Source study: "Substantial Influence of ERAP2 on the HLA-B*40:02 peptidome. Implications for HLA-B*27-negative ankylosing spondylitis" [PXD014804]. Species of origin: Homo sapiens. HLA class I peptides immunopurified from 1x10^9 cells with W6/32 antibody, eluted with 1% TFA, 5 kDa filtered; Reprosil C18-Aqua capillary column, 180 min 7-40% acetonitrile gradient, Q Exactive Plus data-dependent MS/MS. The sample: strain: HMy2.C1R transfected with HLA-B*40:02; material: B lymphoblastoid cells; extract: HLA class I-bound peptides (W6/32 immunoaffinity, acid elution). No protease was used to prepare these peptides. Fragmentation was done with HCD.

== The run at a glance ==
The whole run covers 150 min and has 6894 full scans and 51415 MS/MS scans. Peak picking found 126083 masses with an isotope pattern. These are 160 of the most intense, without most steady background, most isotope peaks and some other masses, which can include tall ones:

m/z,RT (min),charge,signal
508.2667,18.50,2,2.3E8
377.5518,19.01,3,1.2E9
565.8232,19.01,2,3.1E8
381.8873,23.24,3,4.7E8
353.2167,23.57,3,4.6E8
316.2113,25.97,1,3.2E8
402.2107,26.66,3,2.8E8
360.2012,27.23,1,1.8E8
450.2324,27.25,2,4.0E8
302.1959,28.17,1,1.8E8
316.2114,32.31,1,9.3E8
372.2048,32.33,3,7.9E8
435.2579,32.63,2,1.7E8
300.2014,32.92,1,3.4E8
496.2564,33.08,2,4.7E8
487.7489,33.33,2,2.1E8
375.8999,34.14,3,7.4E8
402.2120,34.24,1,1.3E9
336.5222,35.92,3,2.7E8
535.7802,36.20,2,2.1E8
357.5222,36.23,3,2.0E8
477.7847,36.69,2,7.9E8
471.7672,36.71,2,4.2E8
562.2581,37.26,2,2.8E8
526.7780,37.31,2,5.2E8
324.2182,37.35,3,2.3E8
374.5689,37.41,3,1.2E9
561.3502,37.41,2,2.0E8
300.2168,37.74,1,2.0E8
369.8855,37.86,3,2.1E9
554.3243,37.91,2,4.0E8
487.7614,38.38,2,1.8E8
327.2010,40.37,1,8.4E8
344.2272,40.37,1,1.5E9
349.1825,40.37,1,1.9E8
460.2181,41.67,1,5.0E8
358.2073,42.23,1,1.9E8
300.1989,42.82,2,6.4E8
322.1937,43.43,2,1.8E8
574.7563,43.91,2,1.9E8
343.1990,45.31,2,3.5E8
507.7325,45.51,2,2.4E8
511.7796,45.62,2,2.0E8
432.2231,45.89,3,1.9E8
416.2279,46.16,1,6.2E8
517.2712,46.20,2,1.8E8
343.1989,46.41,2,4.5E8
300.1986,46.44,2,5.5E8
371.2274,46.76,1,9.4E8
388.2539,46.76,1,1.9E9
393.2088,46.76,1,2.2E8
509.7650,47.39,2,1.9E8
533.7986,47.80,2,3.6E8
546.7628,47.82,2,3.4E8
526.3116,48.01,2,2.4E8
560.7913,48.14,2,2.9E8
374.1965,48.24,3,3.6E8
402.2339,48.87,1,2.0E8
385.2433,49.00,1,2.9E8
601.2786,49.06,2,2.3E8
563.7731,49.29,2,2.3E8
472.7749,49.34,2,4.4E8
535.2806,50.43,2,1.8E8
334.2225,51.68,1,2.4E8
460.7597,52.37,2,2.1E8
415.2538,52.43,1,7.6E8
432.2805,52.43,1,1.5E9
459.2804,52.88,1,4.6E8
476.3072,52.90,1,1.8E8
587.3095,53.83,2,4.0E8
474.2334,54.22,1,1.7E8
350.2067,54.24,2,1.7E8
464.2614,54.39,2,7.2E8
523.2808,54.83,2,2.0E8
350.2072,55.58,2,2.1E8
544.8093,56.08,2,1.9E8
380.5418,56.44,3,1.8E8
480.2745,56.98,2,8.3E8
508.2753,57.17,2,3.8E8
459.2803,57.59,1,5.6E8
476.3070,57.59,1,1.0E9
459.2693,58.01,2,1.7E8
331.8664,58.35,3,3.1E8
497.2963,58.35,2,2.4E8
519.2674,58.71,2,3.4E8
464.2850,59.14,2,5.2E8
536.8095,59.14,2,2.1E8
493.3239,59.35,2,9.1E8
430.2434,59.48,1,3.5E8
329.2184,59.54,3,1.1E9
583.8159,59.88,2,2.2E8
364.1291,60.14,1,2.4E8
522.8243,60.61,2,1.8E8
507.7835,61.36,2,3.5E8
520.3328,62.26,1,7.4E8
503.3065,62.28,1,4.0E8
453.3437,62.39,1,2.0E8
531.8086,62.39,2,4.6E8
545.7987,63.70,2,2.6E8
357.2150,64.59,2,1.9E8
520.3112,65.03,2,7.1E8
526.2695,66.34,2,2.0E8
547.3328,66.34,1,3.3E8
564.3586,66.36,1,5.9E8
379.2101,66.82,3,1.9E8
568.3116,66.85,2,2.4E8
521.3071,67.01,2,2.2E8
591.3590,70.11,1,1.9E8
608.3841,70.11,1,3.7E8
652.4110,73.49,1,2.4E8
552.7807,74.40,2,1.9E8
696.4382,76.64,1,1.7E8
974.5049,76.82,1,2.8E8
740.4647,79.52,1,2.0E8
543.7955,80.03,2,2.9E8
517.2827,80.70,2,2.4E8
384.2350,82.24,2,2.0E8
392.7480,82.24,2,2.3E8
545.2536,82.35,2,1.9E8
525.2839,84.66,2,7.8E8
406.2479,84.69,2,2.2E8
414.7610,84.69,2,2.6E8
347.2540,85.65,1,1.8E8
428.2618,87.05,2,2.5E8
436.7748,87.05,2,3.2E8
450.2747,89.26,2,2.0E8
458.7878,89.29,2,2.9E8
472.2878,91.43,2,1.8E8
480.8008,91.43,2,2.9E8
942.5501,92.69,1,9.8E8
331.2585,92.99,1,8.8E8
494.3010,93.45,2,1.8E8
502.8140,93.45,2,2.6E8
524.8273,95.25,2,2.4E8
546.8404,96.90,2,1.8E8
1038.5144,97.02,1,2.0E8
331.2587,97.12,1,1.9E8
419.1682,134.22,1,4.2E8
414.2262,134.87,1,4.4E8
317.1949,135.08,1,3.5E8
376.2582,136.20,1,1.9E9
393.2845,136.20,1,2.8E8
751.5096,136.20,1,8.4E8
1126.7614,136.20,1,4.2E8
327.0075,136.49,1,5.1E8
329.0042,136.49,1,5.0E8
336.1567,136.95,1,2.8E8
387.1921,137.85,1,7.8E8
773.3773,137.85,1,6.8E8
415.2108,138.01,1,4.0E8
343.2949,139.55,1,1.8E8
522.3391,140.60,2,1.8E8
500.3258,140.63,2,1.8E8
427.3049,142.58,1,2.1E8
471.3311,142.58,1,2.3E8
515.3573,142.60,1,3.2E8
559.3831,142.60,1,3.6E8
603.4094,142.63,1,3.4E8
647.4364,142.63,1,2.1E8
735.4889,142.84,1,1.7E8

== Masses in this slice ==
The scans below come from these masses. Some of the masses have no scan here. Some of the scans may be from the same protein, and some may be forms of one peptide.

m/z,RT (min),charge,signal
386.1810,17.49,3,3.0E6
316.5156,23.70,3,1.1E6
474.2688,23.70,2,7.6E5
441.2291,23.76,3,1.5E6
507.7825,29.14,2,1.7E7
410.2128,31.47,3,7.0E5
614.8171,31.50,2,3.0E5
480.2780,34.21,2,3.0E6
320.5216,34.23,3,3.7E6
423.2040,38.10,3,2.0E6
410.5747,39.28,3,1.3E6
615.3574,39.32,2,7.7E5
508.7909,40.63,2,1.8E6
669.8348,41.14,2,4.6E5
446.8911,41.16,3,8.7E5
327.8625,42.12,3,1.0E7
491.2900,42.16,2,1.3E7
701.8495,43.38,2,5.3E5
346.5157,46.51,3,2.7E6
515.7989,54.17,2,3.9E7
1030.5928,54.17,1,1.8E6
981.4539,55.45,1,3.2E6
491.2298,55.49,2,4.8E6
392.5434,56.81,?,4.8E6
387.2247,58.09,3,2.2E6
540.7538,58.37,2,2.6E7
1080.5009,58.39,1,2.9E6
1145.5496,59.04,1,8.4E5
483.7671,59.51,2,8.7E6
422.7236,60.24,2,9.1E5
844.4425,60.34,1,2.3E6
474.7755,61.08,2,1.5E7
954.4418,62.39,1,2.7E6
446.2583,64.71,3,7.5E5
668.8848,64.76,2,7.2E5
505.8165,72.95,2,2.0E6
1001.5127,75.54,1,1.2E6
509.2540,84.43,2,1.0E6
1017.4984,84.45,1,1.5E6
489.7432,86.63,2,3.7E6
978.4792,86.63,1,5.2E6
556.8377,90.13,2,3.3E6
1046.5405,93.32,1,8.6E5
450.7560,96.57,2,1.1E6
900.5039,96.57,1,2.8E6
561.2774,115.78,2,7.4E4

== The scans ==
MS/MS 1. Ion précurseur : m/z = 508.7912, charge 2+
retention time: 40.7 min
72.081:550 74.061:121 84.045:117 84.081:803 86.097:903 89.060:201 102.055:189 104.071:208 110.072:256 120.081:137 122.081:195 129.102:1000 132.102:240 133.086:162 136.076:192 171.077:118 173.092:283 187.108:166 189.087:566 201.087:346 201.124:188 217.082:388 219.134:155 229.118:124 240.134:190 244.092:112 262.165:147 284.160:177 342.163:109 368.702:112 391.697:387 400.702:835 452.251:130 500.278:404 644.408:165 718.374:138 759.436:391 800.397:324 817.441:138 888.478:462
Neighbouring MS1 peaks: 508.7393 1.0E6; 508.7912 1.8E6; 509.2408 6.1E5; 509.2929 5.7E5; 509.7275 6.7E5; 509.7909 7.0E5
Peptide call: KEDLARATL [95%]
Fragment matches: 86.10 = L/I immonium, 84.08 = K-17 immonium, 888.48 = y8, 500.28 = prec-17^2, 759.44 = y7, 132.10 = y1, 240.13 = b2-18, 102.06 = E immonium, 644.41 = y6, 74.06 = T immonium, 84.05 = E-18 immonium

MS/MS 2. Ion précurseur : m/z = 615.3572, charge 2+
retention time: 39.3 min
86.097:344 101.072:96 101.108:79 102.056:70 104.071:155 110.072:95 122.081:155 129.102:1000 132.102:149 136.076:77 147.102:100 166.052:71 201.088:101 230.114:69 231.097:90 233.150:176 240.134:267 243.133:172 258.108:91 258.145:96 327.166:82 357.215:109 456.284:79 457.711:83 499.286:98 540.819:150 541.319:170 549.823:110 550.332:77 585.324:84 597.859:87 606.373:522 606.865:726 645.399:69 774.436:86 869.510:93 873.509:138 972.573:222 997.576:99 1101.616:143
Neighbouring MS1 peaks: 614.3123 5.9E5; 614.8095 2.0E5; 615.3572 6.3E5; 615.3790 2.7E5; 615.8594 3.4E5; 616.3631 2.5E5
Peptide call: KEVVEKGVQTL [99%]
Fragment matches: 86.10 = L/I immonium, 240.13 = b2-18, 972.57 = y9, 233.15 = y2, 132.10 = y1, 1101.62 = y10, 873.51 = y8, 357.22 = b3, 997.58 = b9, 499.29 = b9^2, 258.15 = b2, 101.07 = Q immonium, 869.51 = b8, 774.44 = y7, 585.32 = b5, 101.11 = a1, 456.28 = b4, 102.06 = E immonium, 645.40 = y6

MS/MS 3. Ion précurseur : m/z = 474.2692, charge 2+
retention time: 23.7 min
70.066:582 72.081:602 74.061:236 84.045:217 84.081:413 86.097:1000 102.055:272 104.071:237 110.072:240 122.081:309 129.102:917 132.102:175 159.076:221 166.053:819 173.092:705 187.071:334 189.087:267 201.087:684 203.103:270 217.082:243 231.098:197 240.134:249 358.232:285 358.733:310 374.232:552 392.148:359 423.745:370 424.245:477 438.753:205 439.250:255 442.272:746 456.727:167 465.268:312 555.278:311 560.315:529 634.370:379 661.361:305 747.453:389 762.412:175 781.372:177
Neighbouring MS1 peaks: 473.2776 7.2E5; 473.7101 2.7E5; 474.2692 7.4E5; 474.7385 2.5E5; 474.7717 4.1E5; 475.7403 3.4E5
Peptide call: AEILRKAM(ox) [98%]
Fragment matches: 86.10 = L/I immonium, 166.05 = y1, 442.27 = prec-64^2, 173.09 = a2, 201.09 = b2, 374.23 = y6^2, 84.08 = K-17 immonium, 747.45 = y6, 634.37 = y5, 465.27 = prec-18^2, 102.06 = E immonium, 84.05 = E-18 immonium, 438.75 = y7^2

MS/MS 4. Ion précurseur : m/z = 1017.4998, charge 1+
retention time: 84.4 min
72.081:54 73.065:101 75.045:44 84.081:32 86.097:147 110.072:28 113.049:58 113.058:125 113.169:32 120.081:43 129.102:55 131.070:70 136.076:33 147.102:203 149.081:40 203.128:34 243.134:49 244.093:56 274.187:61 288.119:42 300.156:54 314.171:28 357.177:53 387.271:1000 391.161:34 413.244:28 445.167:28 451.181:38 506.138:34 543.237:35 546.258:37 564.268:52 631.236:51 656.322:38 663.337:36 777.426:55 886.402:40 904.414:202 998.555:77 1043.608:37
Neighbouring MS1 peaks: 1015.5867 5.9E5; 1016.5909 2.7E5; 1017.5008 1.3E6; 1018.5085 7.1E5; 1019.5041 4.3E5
Peptide call: (pyro)-QEFGADVRL [99%]
Fragment matches: 387.27 = y3, 86.10 = L/I immonium, 244.09 = internal GAD, 777.43 = y7, 72.08 = V immonium, 631.24 = b6, 120.08 = F immonium, 886.40 = b8, 391.16 = internal FGAD, 445.17 = b4

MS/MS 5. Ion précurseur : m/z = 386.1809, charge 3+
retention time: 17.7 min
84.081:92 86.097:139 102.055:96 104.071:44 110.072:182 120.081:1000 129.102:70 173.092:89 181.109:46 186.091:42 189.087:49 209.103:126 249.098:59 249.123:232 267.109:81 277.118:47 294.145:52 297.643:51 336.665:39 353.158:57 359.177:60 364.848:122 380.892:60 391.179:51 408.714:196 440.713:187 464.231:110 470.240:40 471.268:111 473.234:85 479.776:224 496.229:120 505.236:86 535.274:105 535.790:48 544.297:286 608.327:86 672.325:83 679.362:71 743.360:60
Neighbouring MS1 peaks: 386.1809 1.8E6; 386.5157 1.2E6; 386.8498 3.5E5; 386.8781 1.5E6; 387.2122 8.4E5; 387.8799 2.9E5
Peptide call: FEHAHNM(ox)RV [99%]
Fragment matches: 120.08 = F immonium, 249.12 = a2, 408.71 = y7-64^2, 440.71 = y7^2, 110.07 = H immonium, 209.10 = internal HA, 364.85 = prec-64^3, 496.23 = y8-18^2, 471.27 = y4-64, 102.06 = E immonium, 505.24 = y8^2, 608.33 = y5-64, 473.23 = y8-64^2, 672.33 = y5, 267.11 = internal EH, 679.36 = y6-64, 743.36 = y6, 249.10 = internal EH-18, 294.15 = y7^3, 277.12 = b2, 181.11 = internal HA-28, 336.67 = y5^2

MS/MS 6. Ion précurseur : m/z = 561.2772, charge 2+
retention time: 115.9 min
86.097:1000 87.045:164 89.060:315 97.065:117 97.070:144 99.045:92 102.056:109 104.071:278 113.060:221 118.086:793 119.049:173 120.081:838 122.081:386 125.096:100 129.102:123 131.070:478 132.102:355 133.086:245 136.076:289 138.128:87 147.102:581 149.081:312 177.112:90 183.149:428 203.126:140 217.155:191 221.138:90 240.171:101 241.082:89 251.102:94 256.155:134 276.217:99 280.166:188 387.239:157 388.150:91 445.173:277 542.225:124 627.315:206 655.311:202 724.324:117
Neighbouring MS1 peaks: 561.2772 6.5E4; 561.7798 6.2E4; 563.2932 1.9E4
Peptide call: (pyro)-QEFGPISYVV [99%]
Fragment matches: 86.10 = L/I immonium, 120.08 = F immonium, 118.09 = y1, 136.08 = Y immonium, 445.17 = b4, 627.32 = a6, 655.31 = b6, 217.16 = y2, 542.23 = b5, 724.32 = b7-18, 102.06 = E immonium, 251.10 = internal SY, 388.15 = b3, 241.08 = b2

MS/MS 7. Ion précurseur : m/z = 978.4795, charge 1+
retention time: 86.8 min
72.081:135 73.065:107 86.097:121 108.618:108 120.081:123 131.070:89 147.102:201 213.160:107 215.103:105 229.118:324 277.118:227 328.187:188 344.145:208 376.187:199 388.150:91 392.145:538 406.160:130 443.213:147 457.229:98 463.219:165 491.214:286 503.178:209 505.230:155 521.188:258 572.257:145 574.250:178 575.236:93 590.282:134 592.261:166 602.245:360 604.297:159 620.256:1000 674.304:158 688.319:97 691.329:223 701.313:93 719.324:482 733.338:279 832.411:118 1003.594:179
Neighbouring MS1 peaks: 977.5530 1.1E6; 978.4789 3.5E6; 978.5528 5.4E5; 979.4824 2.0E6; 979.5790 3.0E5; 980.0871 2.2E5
Peptide call: VEFEDVLGA [99%]
Fragment matches: 620.26 = b5, 392.15 = internal FED, 719.32 = b6, 602.25 = b5-18, 229.12 = b2, 491.21 = internal FEDV, 521.19 = internal EFED, 691.33 = a6, 344.15 = internal EDV, 376.19 = b3, 328.19 = internal DVL, 592.26 = a5, 505.23 = b4, 72.08 = V immonium, 406.16 = internal EFE, 120.08 = F immonium, 86.10 = L/I immonium, 832.41 = b7, 457.23 = internal EDVL, 701.31 = b6-18, 388.15 = internal EFE-18

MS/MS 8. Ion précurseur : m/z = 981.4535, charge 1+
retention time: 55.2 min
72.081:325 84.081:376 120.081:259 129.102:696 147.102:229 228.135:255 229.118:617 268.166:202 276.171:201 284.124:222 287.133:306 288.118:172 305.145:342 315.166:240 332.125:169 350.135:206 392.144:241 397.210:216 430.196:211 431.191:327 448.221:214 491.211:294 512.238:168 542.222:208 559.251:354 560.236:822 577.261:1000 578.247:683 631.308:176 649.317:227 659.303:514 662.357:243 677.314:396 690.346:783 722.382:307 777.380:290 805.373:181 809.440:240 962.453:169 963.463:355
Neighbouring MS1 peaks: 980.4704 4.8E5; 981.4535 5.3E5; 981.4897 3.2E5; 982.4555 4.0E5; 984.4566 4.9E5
Peptide call: VEFDSVQSA [99%]
Fragment matches: 560.24 = b5-18, 578.25 = b5, 229.12 = b2, 659.30 = b6-18, 677.31 = b6, 305.15 = y3, 72.08 = V immonium, 287.13 = y3-18, 491.21 = b4, 777.38 = a7, 120.08 = F immonium, 392.14 = internal EFD, 315.17 = internal SVQ, 649.32 = a6, 430.20 = internal DSVQ, 350.14 = internal FDS, 805.37 = b7, 332.13 = internal FDS-18

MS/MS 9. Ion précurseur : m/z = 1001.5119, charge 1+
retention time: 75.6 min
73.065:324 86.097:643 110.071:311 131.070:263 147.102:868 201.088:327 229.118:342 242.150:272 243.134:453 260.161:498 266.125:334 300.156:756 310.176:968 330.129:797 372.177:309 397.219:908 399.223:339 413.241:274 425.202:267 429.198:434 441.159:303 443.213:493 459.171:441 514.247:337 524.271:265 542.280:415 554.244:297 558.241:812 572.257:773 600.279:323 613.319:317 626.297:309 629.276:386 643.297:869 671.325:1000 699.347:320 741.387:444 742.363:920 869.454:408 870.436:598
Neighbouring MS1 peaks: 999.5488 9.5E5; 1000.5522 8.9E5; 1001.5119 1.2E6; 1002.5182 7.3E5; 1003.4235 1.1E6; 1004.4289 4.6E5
Peptide call: VEAEELAQL [80%]; alternatively VAEIEEALQ [15%]
Fragment matches under the best match: 671.33 = b6, 742.36 = b7, 558.24 = b5, 330.13 = internal EAE, 300.16 = b3, 86.10 = L/I immonium, 260.16 = y2, 443.21 = internal AEEL, 459.17 = internal EAEE, 429.20 = b4, 229.12 = b2, 372.18 = internal EEL, 242.15 = y2-18

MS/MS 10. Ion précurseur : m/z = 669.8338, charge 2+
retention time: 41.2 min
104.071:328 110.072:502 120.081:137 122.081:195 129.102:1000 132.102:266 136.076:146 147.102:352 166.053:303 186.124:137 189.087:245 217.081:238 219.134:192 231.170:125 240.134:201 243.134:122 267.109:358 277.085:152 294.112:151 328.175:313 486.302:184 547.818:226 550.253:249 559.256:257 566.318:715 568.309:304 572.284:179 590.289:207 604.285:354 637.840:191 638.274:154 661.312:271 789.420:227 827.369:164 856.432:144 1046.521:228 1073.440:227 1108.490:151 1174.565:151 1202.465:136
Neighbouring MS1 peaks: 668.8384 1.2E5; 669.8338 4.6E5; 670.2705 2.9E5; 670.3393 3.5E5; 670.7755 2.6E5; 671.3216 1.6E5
Peptide call: KEYEPEM(ox)GKVI [90%]
Fragment matches: 604.29 = b10^2, 661.31 = prec-17^2, 132.10 = y1, 550.25 = b4, 789.42 = y7, 240.13 = b2-18, 1108.49 = b9, 136.08 = Y immonium, 231.17 = y2

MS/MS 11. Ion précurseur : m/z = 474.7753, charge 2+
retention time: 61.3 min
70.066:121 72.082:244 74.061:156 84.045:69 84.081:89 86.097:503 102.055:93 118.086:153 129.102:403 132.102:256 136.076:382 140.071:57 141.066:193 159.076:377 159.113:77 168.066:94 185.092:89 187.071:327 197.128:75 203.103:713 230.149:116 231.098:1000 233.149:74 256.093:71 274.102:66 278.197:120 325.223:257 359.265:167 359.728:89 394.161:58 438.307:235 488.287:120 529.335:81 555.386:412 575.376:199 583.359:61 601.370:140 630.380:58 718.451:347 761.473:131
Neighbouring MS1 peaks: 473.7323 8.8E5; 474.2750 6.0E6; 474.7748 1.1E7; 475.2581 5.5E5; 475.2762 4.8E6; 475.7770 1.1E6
Peptide call: TEYPVKIV [99%]
Fragment matches: 231.10 = b2, 203.10 = a2, 86.10 = L/I immonium, 555.39 = y5, 136.08 = Y immonium, 718.45 = y6, 325.22 = internal PVK, 72.08 = V immonium, 438.31 = internal PVKI, 359.27 = y3, 74.06 = a1, 118.09 = y1, 70.07 = P immonium, 278.20 = y5^2, 488.29 = internal YPVK, 102.06 = E immonium, 84.08 = K-17 immonium, 359.73 = y6^2, 197.13 = internal PV, 84.05 = E-18 immonium, 394.16 = b3

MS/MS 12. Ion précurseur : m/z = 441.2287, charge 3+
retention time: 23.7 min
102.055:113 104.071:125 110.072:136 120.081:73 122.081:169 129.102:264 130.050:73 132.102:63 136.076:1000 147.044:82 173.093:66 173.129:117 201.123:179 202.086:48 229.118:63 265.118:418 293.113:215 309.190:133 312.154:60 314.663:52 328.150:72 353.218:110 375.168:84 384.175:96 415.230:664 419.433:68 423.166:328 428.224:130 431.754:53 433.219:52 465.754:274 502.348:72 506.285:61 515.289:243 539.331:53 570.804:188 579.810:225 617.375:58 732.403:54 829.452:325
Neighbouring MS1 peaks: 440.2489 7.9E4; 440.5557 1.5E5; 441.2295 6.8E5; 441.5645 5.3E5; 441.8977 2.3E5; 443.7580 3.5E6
Peptide call: YEVTPDDKRKA [99%]
Fragment matches: 136.08 = Y immonium, 415.23 = y7^2, 265.12 = a2, 829.45 = y7, 465.75 = y8^2, 515.29 = y9^2, 579.81 = y10^2, 293.11 = b2, 570.80 = y10-18^2, 201.12 = y2-17, 309.19 = y5^2, 102.06 = E immonium, 502.35 = y4, 229.12 = internal EV, 506.29 = y9-18^2, 617.38 = y5, 732.40 = y6

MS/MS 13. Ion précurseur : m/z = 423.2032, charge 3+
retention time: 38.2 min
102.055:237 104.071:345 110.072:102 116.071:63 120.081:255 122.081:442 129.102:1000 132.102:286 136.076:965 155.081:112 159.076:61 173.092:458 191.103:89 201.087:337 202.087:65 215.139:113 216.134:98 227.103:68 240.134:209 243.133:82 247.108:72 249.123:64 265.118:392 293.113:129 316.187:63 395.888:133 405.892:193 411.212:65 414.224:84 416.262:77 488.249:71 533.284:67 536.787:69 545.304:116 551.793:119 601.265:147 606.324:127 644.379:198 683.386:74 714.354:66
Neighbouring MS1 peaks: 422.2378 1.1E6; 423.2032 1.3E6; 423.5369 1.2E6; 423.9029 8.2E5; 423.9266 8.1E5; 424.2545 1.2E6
Peptide call: YEYEGGHIKTA [90%]
Fragment matches: 136.08 = Y immonium, 173.09 = y2-18, 265.12 = a2, 102.06 = E immonium, 293.11 = b2, 110.07 = H immonium, 191.10 = y2, 683.39 = y7, 488.25 = y9^2

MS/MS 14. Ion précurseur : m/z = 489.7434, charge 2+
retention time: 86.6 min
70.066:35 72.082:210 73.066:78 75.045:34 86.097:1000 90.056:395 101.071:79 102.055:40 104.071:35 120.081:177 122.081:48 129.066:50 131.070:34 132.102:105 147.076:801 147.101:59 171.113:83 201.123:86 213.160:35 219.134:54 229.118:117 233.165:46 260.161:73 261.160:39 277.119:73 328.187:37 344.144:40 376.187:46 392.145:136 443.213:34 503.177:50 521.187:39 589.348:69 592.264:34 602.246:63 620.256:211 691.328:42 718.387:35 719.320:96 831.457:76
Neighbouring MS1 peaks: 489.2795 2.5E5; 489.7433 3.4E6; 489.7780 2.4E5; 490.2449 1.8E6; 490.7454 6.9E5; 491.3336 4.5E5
The same neutral mass as scan 7, at another charge and at about the same time. Shared peaks include scan 7's b2, b3, b5 and b6.
Peptide call: VEFEDVLGA [99%]
Fragment matches: 86.10 = L/I immonium, 147.08 = y2, 90.06 = y1, 620.26 = b5, 72.08 = V immonium, 120.08 = F immonium, 392.15 = internal FED, 229.12 = b2, 719.32 = b6, 201.12 = a2, 171.11 = internal LG, 277.12 = internal EF, 260.16 = y3, 602.25 = b5-18, 129.07 = y2-18, 376.19 = b3, 691.33 = a6, 344.14 = internal EDV, 102.06 = E immonium, 521.19 = internal EFED, 328.19 = internal DVL, 213.16 = internal VL, 592.26 = a5

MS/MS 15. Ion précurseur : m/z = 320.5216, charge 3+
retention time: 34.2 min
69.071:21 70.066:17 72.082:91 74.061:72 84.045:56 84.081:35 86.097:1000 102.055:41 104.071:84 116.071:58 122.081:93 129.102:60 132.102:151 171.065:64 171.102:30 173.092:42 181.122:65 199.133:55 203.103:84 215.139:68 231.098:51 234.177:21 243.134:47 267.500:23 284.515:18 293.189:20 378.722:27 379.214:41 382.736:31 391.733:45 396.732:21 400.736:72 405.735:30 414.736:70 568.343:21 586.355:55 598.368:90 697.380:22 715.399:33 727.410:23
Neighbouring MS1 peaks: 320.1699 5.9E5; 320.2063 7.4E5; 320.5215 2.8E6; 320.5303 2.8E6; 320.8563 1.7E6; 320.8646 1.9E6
Peptide call: TEKRIEAL [90%]
Fragment matches: 86.10 = L/I immonium, 132.10 = y1, 203.10 = a2, 74.06 = a1, 414.74 = b7^2, 215.14 = internal IE-28, 84.05 = E-18 immonium, 231.10 = b2, 243.13 = internal IE, 379.21 = b6^2, 102.06 = E immonium, 84.08 = K-17 immonium, 405.74 = b7-18^2

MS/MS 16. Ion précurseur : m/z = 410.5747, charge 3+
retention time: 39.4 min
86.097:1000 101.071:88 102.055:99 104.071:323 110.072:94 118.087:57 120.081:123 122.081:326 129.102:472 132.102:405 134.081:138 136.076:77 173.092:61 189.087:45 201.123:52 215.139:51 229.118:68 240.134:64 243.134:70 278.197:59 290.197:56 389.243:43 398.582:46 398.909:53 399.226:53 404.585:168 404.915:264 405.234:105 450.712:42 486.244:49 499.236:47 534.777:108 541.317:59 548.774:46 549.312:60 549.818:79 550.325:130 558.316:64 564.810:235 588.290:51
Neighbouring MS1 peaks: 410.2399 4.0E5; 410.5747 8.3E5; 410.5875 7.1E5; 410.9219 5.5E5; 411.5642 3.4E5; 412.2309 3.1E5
Peptide call: KEVVEKGVQTL [60%]
Fragment matches: 86.10 = L/I immonium, 132.10 = y1, 102.06 = E immonium, 101.07 = Q immonium, 549.82 = b10^2, 240.13 = b2-18, 215.14 = y2-18

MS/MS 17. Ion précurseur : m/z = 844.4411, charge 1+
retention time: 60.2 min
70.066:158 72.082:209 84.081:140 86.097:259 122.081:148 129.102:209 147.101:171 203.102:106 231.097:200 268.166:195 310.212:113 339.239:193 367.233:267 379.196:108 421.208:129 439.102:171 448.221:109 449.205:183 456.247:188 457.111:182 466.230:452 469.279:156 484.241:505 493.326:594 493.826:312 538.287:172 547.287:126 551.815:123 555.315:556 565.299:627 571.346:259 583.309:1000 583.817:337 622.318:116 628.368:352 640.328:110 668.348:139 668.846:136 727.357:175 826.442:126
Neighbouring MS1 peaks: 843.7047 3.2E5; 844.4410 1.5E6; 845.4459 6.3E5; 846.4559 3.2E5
Peptide call: SEGPLVGSV [99%]
Fragment matches: 583.31 = b6, 565.30 = b6-18, 555.32 = a6, 484.24 = b5, 466.23 = b5-18, 628.37 = y7, 367.23 = internal GPLV, 86.10 = L/I immonium, 571.35 = y6, 72.08 = V immonium, 268.17 = internal GPL, 456.25 = a5, 727.36 = b8, 70.07 = P immonium, 622.32 = b7-18, 310.21 = internal PLV, 640.33 = b7

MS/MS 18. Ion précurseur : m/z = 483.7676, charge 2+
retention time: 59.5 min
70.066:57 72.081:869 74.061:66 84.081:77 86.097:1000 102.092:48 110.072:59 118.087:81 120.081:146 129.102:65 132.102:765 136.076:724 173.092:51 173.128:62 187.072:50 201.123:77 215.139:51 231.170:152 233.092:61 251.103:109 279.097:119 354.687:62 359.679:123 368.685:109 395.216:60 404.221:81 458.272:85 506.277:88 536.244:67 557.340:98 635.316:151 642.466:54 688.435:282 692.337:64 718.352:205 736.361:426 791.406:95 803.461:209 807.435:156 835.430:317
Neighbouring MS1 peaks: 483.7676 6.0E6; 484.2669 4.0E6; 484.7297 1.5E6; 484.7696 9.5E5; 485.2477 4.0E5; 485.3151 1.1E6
Peptide call: YDTRVTVL [99%]
Fragment matches: 86.10 = L/I immonium, 72.08 = V immonium, 132.10 = y1, 136.08 = Y immonium, 736.36 = b6, 835.43 = b7, 688.44 = y6, 803.46 = y7, 718.35 = b6-18, 807.44 = a7, 231.17 = y2, 635.32 = b5, 359.68 = b6-18^2, 279.10 = b2, 251.10 = a2, 368.69 = b6^2, 458.27 = internal TRVT, 201.12 = internal VT, 536.24 = b4, 74.06 = T immonium, 173.13 = internal VT-28

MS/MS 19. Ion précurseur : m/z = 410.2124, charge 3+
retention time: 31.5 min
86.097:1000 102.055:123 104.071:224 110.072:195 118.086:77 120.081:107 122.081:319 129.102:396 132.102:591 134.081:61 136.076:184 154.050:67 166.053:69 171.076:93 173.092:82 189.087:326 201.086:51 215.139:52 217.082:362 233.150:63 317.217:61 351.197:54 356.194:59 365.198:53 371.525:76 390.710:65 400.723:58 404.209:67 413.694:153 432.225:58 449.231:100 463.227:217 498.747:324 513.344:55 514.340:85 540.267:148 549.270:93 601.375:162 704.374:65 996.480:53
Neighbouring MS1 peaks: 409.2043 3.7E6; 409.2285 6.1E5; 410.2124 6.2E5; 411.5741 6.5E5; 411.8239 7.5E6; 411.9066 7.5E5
Peptide call: SEHQSRTVATL [98%]
Fragment matches: 86.10 = L/I immonium, 132.10 = y1, 217.08 = b2, 189.09 = a2, 498.75 = b9^2, 463.23 = b8^2, 110.07 = H immonium, 413.69 = b7^2, 540.27 = b10-18^2, 102.06 = E immonium, 549.27 = b10^2, 173.09 = internal AT, 404.21 = prec-18^3, 233.15 = y2, 996.48 = b9, 215.14 = y2-18

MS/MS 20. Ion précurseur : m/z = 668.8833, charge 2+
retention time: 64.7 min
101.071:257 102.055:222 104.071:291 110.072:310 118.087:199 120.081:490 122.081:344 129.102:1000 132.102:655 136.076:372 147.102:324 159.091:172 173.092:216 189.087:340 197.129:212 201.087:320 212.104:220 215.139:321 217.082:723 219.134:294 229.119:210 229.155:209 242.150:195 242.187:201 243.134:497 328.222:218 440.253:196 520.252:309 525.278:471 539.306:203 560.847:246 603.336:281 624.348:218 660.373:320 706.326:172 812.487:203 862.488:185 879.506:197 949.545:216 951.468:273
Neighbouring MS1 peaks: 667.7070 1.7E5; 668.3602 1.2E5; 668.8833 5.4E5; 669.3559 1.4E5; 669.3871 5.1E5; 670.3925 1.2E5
Peptide call: SELKQLIHQQL [99%]
Fragment matches: 217.08 = b2, 132.10 = y1, 243.13 = y2-17, 525.28 = y4, 189.09 = a2, 660.37 = prec-17^2, 110.07 = H immonium, 603.34 = b10^2, 101.07 = Q immonium, 560.85 = y9^2, 102.06 = E immonium, 949.55 = b8, 812.49 = b7, 539.31 = b9^2, 242.19 = internal LK, 879.51 = y7, 440.25 = y7^2, 242.15 = y2-18

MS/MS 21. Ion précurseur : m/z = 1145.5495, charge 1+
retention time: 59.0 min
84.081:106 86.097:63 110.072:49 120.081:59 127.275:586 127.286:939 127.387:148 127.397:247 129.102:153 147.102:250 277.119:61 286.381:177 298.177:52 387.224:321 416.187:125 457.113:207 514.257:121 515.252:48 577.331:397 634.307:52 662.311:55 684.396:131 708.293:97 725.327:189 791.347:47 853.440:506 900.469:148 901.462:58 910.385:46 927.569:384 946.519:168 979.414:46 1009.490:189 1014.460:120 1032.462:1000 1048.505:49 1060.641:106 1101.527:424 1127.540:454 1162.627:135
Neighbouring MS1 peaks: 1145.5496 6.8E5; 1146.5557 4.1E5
Peptide call: YEFERTTSI [98%]
Fragment matches: 853.44 = y7, 1127.54 = prec-18, 577.33 = y5, 725.33 = b5, 1014.46 = b8, 708.29 = b5-17, 86.10 = L/I immonium, 120.08 = F immonium, 910.39 = b7-17

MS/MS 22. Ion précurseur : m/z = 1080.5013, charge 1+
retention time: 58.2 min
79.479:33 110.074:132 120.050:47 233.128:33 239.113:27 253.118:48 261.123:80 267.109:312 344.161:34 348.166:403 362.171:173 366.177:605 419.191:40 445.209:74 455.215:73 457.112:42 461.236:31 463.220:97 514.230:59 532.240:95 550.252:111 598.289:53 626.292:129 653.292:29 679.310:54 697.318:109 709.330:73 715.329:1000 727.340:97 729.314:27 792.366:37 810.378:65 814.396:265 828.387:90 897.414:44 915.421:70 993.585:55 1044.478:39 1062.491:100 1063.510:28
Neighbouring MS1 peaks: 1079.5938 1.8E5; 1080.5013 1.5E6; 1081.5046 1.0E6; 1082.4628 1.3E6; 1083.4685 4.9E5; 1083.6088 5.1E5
Peptide call: HEVPYTTSF [99%]
Fragment matches: 715.33 = y6, 366.18 = b3, 267.11 = b2, 814.40 = y7, 362.17 = internal PYT, 626.29 = b5, 550.25 = internal PYTTS, 697.32 = y6-18, 1062.49 = prec-18, 727.34 = b6, 463.22 = internal PYTT, 828.39 = b7, 261.12 = internal PY, 709.33 = b6-18, 455.22 = y4, 915.42 = b8, 810.38 = b7-18, 253.12 = y2, 897.41 = b8-18, 344.16 = internal PYT-18, 233.13 = internal PY-28, 461.24 = internal VPYT, 239.11 = a2

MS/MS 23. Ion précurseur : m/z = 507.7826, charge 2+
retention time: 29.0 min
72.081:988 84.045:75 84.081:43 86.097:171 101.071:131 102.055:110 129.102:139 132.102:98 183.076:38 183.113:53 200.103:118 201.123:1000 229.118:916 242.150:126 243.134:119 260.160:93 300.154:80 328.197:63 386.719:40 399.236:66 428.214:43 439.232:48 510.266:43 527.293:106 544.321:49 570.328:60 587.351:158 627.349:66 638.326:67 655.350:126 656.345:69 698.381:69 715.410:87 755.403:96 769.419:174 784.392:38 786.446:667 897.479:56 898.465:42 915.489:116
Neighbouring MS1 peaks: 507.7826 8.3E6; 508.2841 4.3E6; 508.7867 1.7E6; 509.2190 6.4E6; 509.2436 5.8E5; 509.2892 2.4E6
Peptide call: VEAQKAQQL [99%]
Fragment matches: 201.12 = a2, 72.08 = V immonium, 229.12 = b2, 786.45 = y7, 769.42 = y7-17, 86.10 = L/I immonium, 587.35 = y5, 101.07 = Q immonium, 242.15 = y2-18, 243.13 = y2-17, 200.10 = internal AQ, 915.49 = y8, 102.06 = E immonium, 132.10 = y1, 755.40 = b7, 260.16 = y2, 715.41 = y6, 300.15 = b3, 84.05 = E-18 immonium, 698.38 = y6-17, 627.35 = b6, 399.24 = internal AQKA, 328.20 = internal AQK, 570.33 = y5-17, 897.48 = y8-18, 84.08 = K-17 immonium, 428.21 = b4, 898.47 = y8-17

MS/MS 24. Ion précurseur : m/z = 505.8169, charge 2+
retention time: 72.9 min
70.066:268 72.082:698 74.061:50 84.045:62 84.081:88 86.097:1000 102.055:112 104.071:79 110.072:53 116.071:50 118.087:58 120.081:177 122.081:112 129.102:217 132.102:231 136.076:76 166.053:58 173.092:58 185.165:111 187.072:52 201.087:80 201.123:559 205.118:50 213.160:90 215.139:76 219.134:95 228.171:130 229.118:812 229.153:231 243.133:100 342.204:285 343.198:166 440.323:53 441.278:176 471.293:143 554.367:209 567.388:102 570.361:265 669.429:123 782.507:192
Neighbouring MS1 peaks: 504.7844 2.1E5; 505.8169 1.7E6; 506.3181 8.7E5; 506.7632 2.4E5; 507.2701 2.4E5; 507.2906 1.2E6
Peptide call: VELVVKNPL [99%]
Fragment matches: 86.10 = L/I immonium, 229.12 = b2, 72.08 = V immonium, 201.12 = a2, 342.20 = b3, 70.07 = P immonium, 570.36 = y5, 229.15 = y2, 132.10 = y1, 782.51 = y7, 343.20 = y3, 471.29 = y4, 228.17 = internal VK, 669.43 = y6, 102.06 = E immonium, 185.17 = internal LV-28, 243.13 = internal EL, 213.16 = internal LV, 84.08 = K-17 immonium, 215.14 = internal EL-28, 84.05 = E-18 immonium, 440.32 = internal LVVK

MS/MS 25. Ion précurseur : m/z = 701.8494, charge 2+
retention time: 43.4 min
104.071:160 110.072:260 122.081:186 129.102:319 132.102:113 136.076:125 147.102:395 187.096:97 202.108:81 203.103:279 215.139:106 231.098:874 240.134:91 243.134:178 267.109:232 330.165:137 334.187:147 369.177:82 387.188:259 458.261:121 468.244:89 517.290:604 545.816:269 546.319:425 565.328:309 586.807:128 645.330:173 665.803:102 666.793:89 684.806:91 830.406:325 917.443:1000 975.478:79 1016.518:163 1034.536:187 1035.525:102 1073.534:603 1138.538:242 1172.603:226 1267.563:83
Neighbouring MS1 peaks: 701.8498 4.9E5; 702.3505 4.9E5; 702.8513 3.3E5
Peptide call: TEVGVSGQGRDNAL [99%]
Fragment matches: 917.44 = y9, 231.10 = b2, 1073.53 = y11, 830.41 = y8, 203.10 = a2, 387.19 = b4, 1172.60 = y12, 645.33 = y6, 1016.52 = y10, 330.17 = b3, 586.81 = y12^2, 132.10 = y1, 468.24 = b5-18, 369.18 = b4-18

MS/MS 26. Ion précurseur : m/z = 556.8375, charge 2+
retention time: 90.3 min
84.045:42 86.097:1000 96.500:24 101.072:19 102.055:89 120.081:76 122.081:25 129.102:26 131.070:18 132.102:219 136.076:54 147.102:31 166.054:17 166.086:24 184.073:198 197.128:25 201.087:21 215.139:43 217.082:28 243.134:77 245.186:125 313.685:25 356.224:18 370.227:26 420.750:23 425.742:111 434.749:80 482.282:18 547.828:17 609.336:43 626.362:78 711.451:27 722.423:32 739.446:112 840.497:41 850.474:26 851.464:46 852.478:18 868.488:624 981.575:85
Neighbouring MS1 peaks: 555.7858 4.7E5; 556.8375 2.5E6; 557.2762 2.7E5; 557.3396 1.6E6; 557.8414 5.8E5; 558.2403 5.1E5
Peptide call: QERVLIEIL [99%]
Fragment matches: 86.10 = L/I immonium, 868.49 = b7, 132.10 = y1, 245.19 = y2, 739.45 = b6, 425.74 = b7-18^2, 102.06 = E immonium, 981.58 = b8, 434.75 = b7^2, 626.36 = b5, 243.13 = internal IE, 851.46 = b7-17, 609.34 = b5-17, 215.14 = internal IE-28, 84.05 = E-18 immonium, 840.50 = a7, 722.42 = b6-17, 711.45 = a6, 370.23 = b6^2, 850.47 = b7-18, 313.69 = b5^2, 101.07 = a1, 482.28 = b8-18^2, 547.83 = prec-18^2

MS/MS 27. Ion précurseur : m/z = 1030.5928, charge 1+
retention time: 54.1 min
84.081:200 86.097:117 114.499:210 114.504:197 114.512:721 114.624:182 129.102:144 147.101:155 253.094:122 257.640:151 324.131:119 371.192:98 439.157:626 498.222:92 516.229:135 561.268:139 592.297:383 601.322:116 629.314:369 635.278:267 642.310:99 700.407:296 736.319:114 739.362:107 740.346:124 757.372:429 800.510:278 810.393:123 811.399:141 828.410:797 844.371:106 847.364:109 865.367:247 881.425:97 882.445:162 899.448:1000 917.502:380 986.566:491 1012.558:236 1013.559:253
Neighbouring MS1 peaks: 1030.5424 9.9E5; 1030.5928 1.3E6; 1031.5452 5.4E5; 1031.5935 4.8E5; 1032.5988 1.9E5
Peptide call: TETVLRQAI [90%]
Fragment matches: 700.41 = b6, 800.51 = y7, 1013.56 = prec-17, 1012.56 = prec-18, 86.10 = L/I immonium
Likely also present: KEEELQAAL/1 at m/z 1030.54, with 516.23 = b4, 629.31 = b5, 757.37 = b6, 828.41 = b7, 899.45 = b8

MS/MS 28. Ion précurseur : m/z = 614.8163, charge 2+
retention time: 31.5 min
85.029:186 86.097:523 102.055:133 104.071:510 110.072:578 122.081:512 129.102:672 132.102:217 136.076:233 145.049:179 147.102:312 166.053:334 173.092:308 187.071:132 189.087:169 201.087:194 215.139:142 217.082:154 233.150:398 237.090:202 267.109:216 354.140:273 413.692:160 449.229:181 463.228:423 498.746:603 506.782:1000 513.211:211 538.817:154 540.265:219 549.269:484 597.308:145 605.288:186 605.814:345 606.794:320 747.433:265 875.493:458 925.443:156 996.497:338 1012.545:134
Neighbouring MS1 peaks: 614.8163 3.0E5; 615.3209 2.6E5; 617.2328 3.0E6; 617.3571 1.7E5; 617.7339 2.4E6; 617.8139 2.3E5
The same neutral mass as scan 19, at another charge and at about the same time. Shared peaks include that scan's b2, b7^2, b8^2, b9^2, b10^2, y1 and y2.
Peptide call: SEHQSRTVATL [99%]
Fragment matches: 506.78 = y9^2, 498.75 = b9^2, 110.07 = H immonium, 86.10 = L/I immonium, 549.27 = b10^2, 875.49 = y8, 463.23 = b8^2, 233.15 = y2, 605.81 = prec-18^2, 173.09 = internal AT, 354.14 = b3, 747.43 = y7, 540.27 = b10-18^2, 132.10 = y1, 267.11 = internal EH, 189.09 = a2, 413.69 = b7^2, 925.44 = b8, 217.08 = b2, 215.14 = y2-18, 1012.55 = y9, 102.06 = E immonium

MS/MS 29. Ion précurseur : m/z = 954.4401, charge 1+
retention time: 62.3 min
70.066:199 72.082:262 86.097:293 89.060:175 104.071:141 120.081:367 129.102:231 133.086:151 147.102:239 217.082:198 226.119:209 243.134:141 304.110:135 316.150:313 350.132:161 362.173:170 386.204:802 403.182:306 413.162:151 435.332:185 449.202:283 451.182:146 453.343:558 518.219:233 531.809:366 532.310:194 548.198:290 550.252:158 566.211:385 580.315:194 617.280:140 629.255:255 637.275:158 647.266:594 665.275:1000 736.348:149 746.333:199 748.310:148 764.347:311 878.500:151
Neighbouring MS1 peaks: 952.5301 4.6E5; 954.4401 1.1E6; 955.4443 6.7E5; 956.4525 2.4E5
Peptide call: VDFSSEVTA [99%]
Fragment matches: 665.28 = b6, 647.27 = b6-18, 120.08 = F immonium, 316.15 = internal SEV, 764.35 = b7, 403.18 = internal SSEV, 449.20 = b4, 72.08 = V immonium, 518.22 = b5-18, 746.33 = b7-18, 362.17 = b3, 350.13 = internal DFS, 736.35 = a7, 451.18 = internal FSSE

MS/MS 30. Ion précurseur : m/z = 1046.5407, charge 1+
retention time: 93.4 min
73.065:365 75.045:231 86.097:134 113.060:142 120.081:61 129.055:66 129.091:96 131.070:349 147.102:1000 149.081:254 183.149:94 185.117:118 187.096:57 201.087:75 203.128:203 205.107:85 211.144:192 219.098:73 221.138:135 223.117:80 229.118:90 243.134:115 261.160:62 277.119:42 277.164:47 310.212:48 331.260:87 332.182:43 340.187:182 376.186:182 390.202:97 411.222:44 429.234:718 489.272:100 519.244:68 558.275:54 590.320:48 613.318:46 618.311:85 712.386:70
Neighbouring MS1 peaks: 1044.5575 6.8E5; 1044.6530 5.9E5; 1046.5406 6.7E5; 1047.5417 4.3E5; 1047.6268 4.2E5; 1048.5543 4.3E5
Peptide call: VEFLEPLEA [99%]
Fragment matches: 429.23 = y4, 340.19 = internal LEP, 376.19 = b3, 86.10 = L/I immonium, 489.27 = b4, 390.20 = internal EFL, 229.12 = b2, 618.31 = b5, 201.09 = y2-18, 219.10 = y2, 519.24 = internal EFLE, 120.08 = F immonium, 558.28 = y5, 590.32 = a5, 411.22 = y4-18, 332.18 = y3

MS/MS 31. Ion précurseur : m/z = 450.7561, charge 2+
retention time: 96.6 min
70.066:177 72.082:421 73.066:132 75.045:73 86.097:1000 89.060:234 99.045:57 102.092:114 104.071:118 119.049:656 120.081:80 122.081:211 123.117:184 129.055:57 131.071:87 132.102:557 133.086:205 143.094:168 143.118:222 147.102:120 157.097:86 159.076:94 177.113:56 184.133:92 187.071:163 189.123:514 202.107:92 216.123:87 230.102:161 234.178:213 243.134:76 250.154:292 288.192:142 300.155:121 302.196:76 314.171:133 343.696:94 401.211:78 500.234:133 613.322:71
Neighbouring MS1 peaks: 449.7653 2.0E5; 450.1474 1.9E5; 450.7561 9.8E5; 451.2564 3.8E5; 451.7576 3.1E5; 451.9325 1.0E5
Peptide call: GELEAIVGL [98%]
Fragment matches: 86.10 = L/I immonium, 132.10 = y1, 189.12 = y2, 72.08 = V immonium, 187.07 = b2, 288.19 = y3, 500.23 = b5, 314.17 = internal LEA, 300.16 = b3, 159.08 = a2, 157.10 = internal VG, 243.13 = internal EL, 613.32 = b6

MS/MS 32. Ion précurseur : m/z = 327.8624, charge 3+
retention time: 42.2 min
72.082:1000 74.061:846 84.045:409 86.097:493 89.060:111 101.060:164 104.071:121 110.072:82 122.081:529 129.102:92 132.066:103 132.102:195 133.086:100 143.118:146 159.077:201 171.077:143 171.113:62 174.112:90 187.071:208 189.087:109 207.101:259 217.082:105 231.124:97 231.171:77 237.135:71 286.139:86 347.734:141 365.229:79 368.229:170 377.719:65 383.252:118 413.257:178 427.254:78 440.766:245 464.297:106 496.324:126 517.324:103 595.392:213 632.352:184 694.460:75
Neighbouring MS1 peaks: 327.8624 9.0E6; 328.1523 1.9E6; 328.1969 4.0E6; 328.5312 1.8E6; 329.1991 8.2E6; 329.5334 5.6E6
Peptide call: TDAVVKHVL [99%]
Fragment matches: 72.08 = V immonium, 74.06 = a1, 86.10 = L/I immonium, 440.77 = y8^2, 595.39 = y5, 187.07 = internal DA, 159.08 = internal DA-28, 132.10 = y1, 368.23 = y3, 143.12 = internal AV-28, 347.73 = y6^2, 496.32 = y4, 383.25 = y7^2, 189.09 = a2, 464.30 = internal VVKH, 217.08 = b2, 286.14 = internal DAV, 110.07 = H immonium, 365.23 = internal VKH, 231.17 = y2, 694.46 = y6, 237.14 = internal HV, 171.11 = internal AV

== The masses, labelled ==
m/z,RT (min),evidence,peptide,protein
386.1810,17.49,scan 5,FEHAHNM(ox)RV,EEF2
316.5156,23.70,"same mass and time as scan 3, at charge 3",AEILRKAM(ox),ANXA7
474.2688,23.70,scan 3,AEILRKAM(ox),ANXA7
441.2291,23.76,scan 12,YEVTPDDKRKA,GRK6
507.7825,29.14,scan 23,VEAQKAQQL,TPX2
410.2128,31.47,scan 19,SEHQSRTVATL,UNC45A
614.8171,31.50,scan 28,SEHQSRTVATL,UNC45A
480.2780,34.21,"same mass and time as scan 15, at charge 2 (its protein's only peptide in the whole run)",TEKRIEAL,CHMP7 (rests on one peptide)
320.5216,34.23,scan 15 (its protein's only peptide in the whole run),TEKRIEAL,CHMP7 (rests on one peptide)
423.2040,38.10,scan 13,YEYEGGHIKTA,CDC25B
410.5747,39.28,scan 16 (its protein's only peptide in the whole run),KEVVEKGVQTL (uncertain),"AAMDC, if the peptide is right (rests on one peptide)"
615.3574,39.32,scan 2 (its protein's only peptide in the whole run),KEVVEKGVQTL,AAMDC (rests on one peptide)
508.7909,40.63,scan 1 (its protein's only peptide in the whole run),KEDLARATL,PANK2 (or a close relative) (rests on one peptide)
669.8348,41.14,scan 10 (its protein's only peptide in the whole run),KEYEPEM(ox)GKVI,ATP2A3 (rests on one peptide)
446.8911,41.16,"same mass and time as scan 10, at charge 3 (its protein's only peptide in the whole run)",KEYEPEM(ox)GKVI,ATP2A3 (rests on one peptide)
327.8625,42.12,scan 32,TDAVVKHVL,COPA
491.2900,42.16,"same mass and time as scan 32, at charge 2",TDAVVKHVL,COPA
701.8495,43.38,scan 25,TEVGVSGQGRDNAL,UNC45A
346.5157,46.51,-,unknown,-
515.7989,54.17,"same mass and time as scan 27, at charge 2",TETVLRQAI,EEF2
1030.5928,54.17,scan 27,TETVLRQAI,EEF2
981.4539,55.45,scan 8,VEFDSVQSA,HNRNPL
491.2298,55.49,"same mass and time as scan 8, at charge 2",VEFDSVQSA,HNRNPL
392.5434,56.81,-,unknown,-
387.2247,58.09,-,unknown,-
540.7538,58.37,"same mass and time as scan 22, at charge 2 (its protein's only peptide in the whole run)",HEVPYTTSF,NEK9 (rests on one peptide)
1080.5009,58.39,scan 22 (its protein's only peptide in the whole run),HEVPYTTSF,NEK9 (rests on one peptide)
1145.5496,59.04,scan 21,YEFERTTSI,CEP76
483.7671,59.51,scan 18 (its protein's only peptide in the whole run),YDTRVTVL,PFKM (rests on one peptide)
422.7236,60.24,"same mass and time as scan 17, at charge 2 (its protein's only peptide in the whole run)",SEGPLVGSV,CDIPT (rests on one peptide)
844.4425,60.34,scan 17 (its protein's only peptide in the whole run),SEGPLVGSV,CDIPT (rests on one peptide)
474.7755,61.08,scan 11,TEYPVKIV,NRDC
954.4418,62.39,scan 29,VDFSSEVTA,EEF2
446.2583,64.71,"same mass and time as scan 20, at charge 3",SELKQLIHQQL,CEP76
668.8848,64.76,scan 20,SELKQLIHQQL,CEP76
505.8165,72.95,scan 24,VELVVKNPL,TRAPPC1
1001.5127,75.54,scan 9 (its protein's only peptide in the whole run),VEAEELAQL (uncertain),"MIIP, if the peptide is right (rests on one peptide)"
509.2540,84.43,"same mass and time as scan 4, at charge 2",(pyro)-QEFGADVRL,BRD4
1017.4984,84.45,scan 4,(pyro)-QEFGADVRL,BRD4
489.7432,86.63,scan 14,VEFEDVLGA,HNRNPL
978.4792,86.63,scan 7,VEFEDVLGA,HNRNPL
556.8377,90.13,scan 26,QERVLIEIL,ANXA7
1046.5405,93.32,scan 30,VEFLEPLEA,RBM19
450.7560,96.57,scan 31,GELEAIVGL,EEF2K
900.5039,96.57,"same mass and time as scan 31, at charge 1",GELEAIVGL,EEF2K
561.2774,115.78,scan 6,(pyro)-QEFGPISYVV,HNRNPL

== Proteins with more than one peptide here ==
- Scans 3 and 26: 2 peptides of Annexin A7 (ANXA7, P20073). These scans cover residues 191-198 and 276-284 of its 488 residues.
- Scans 5, 27 and 29: 3 peptides of Elongation factor 2 (EEF2, P13639). These scans cover residues 109-117, 139-147 and 488-496 of its 858 residues.
- Scans 6, 7, 8 and 14: 3 peptides of Heterogeneous nuclear ribonucleoprotein L (HNRNPL, P14866). These scans cover residues 123-132, 142-150 and 236-244 of its 589 residues.
- Scans 19, 25 and 28: 2 peptides of Protein unc-45 homolog A (UNC45A, Q9H3U1). These scans cover residues 224-234 and 303-316 of its 944 residues.
- Scans 20 and 21: 2 peptides of Centrosomal protein of 76 kDa (CEP76, Q8TAP6). These scans cover residues 9-19 and 564-572 of its 659 residues.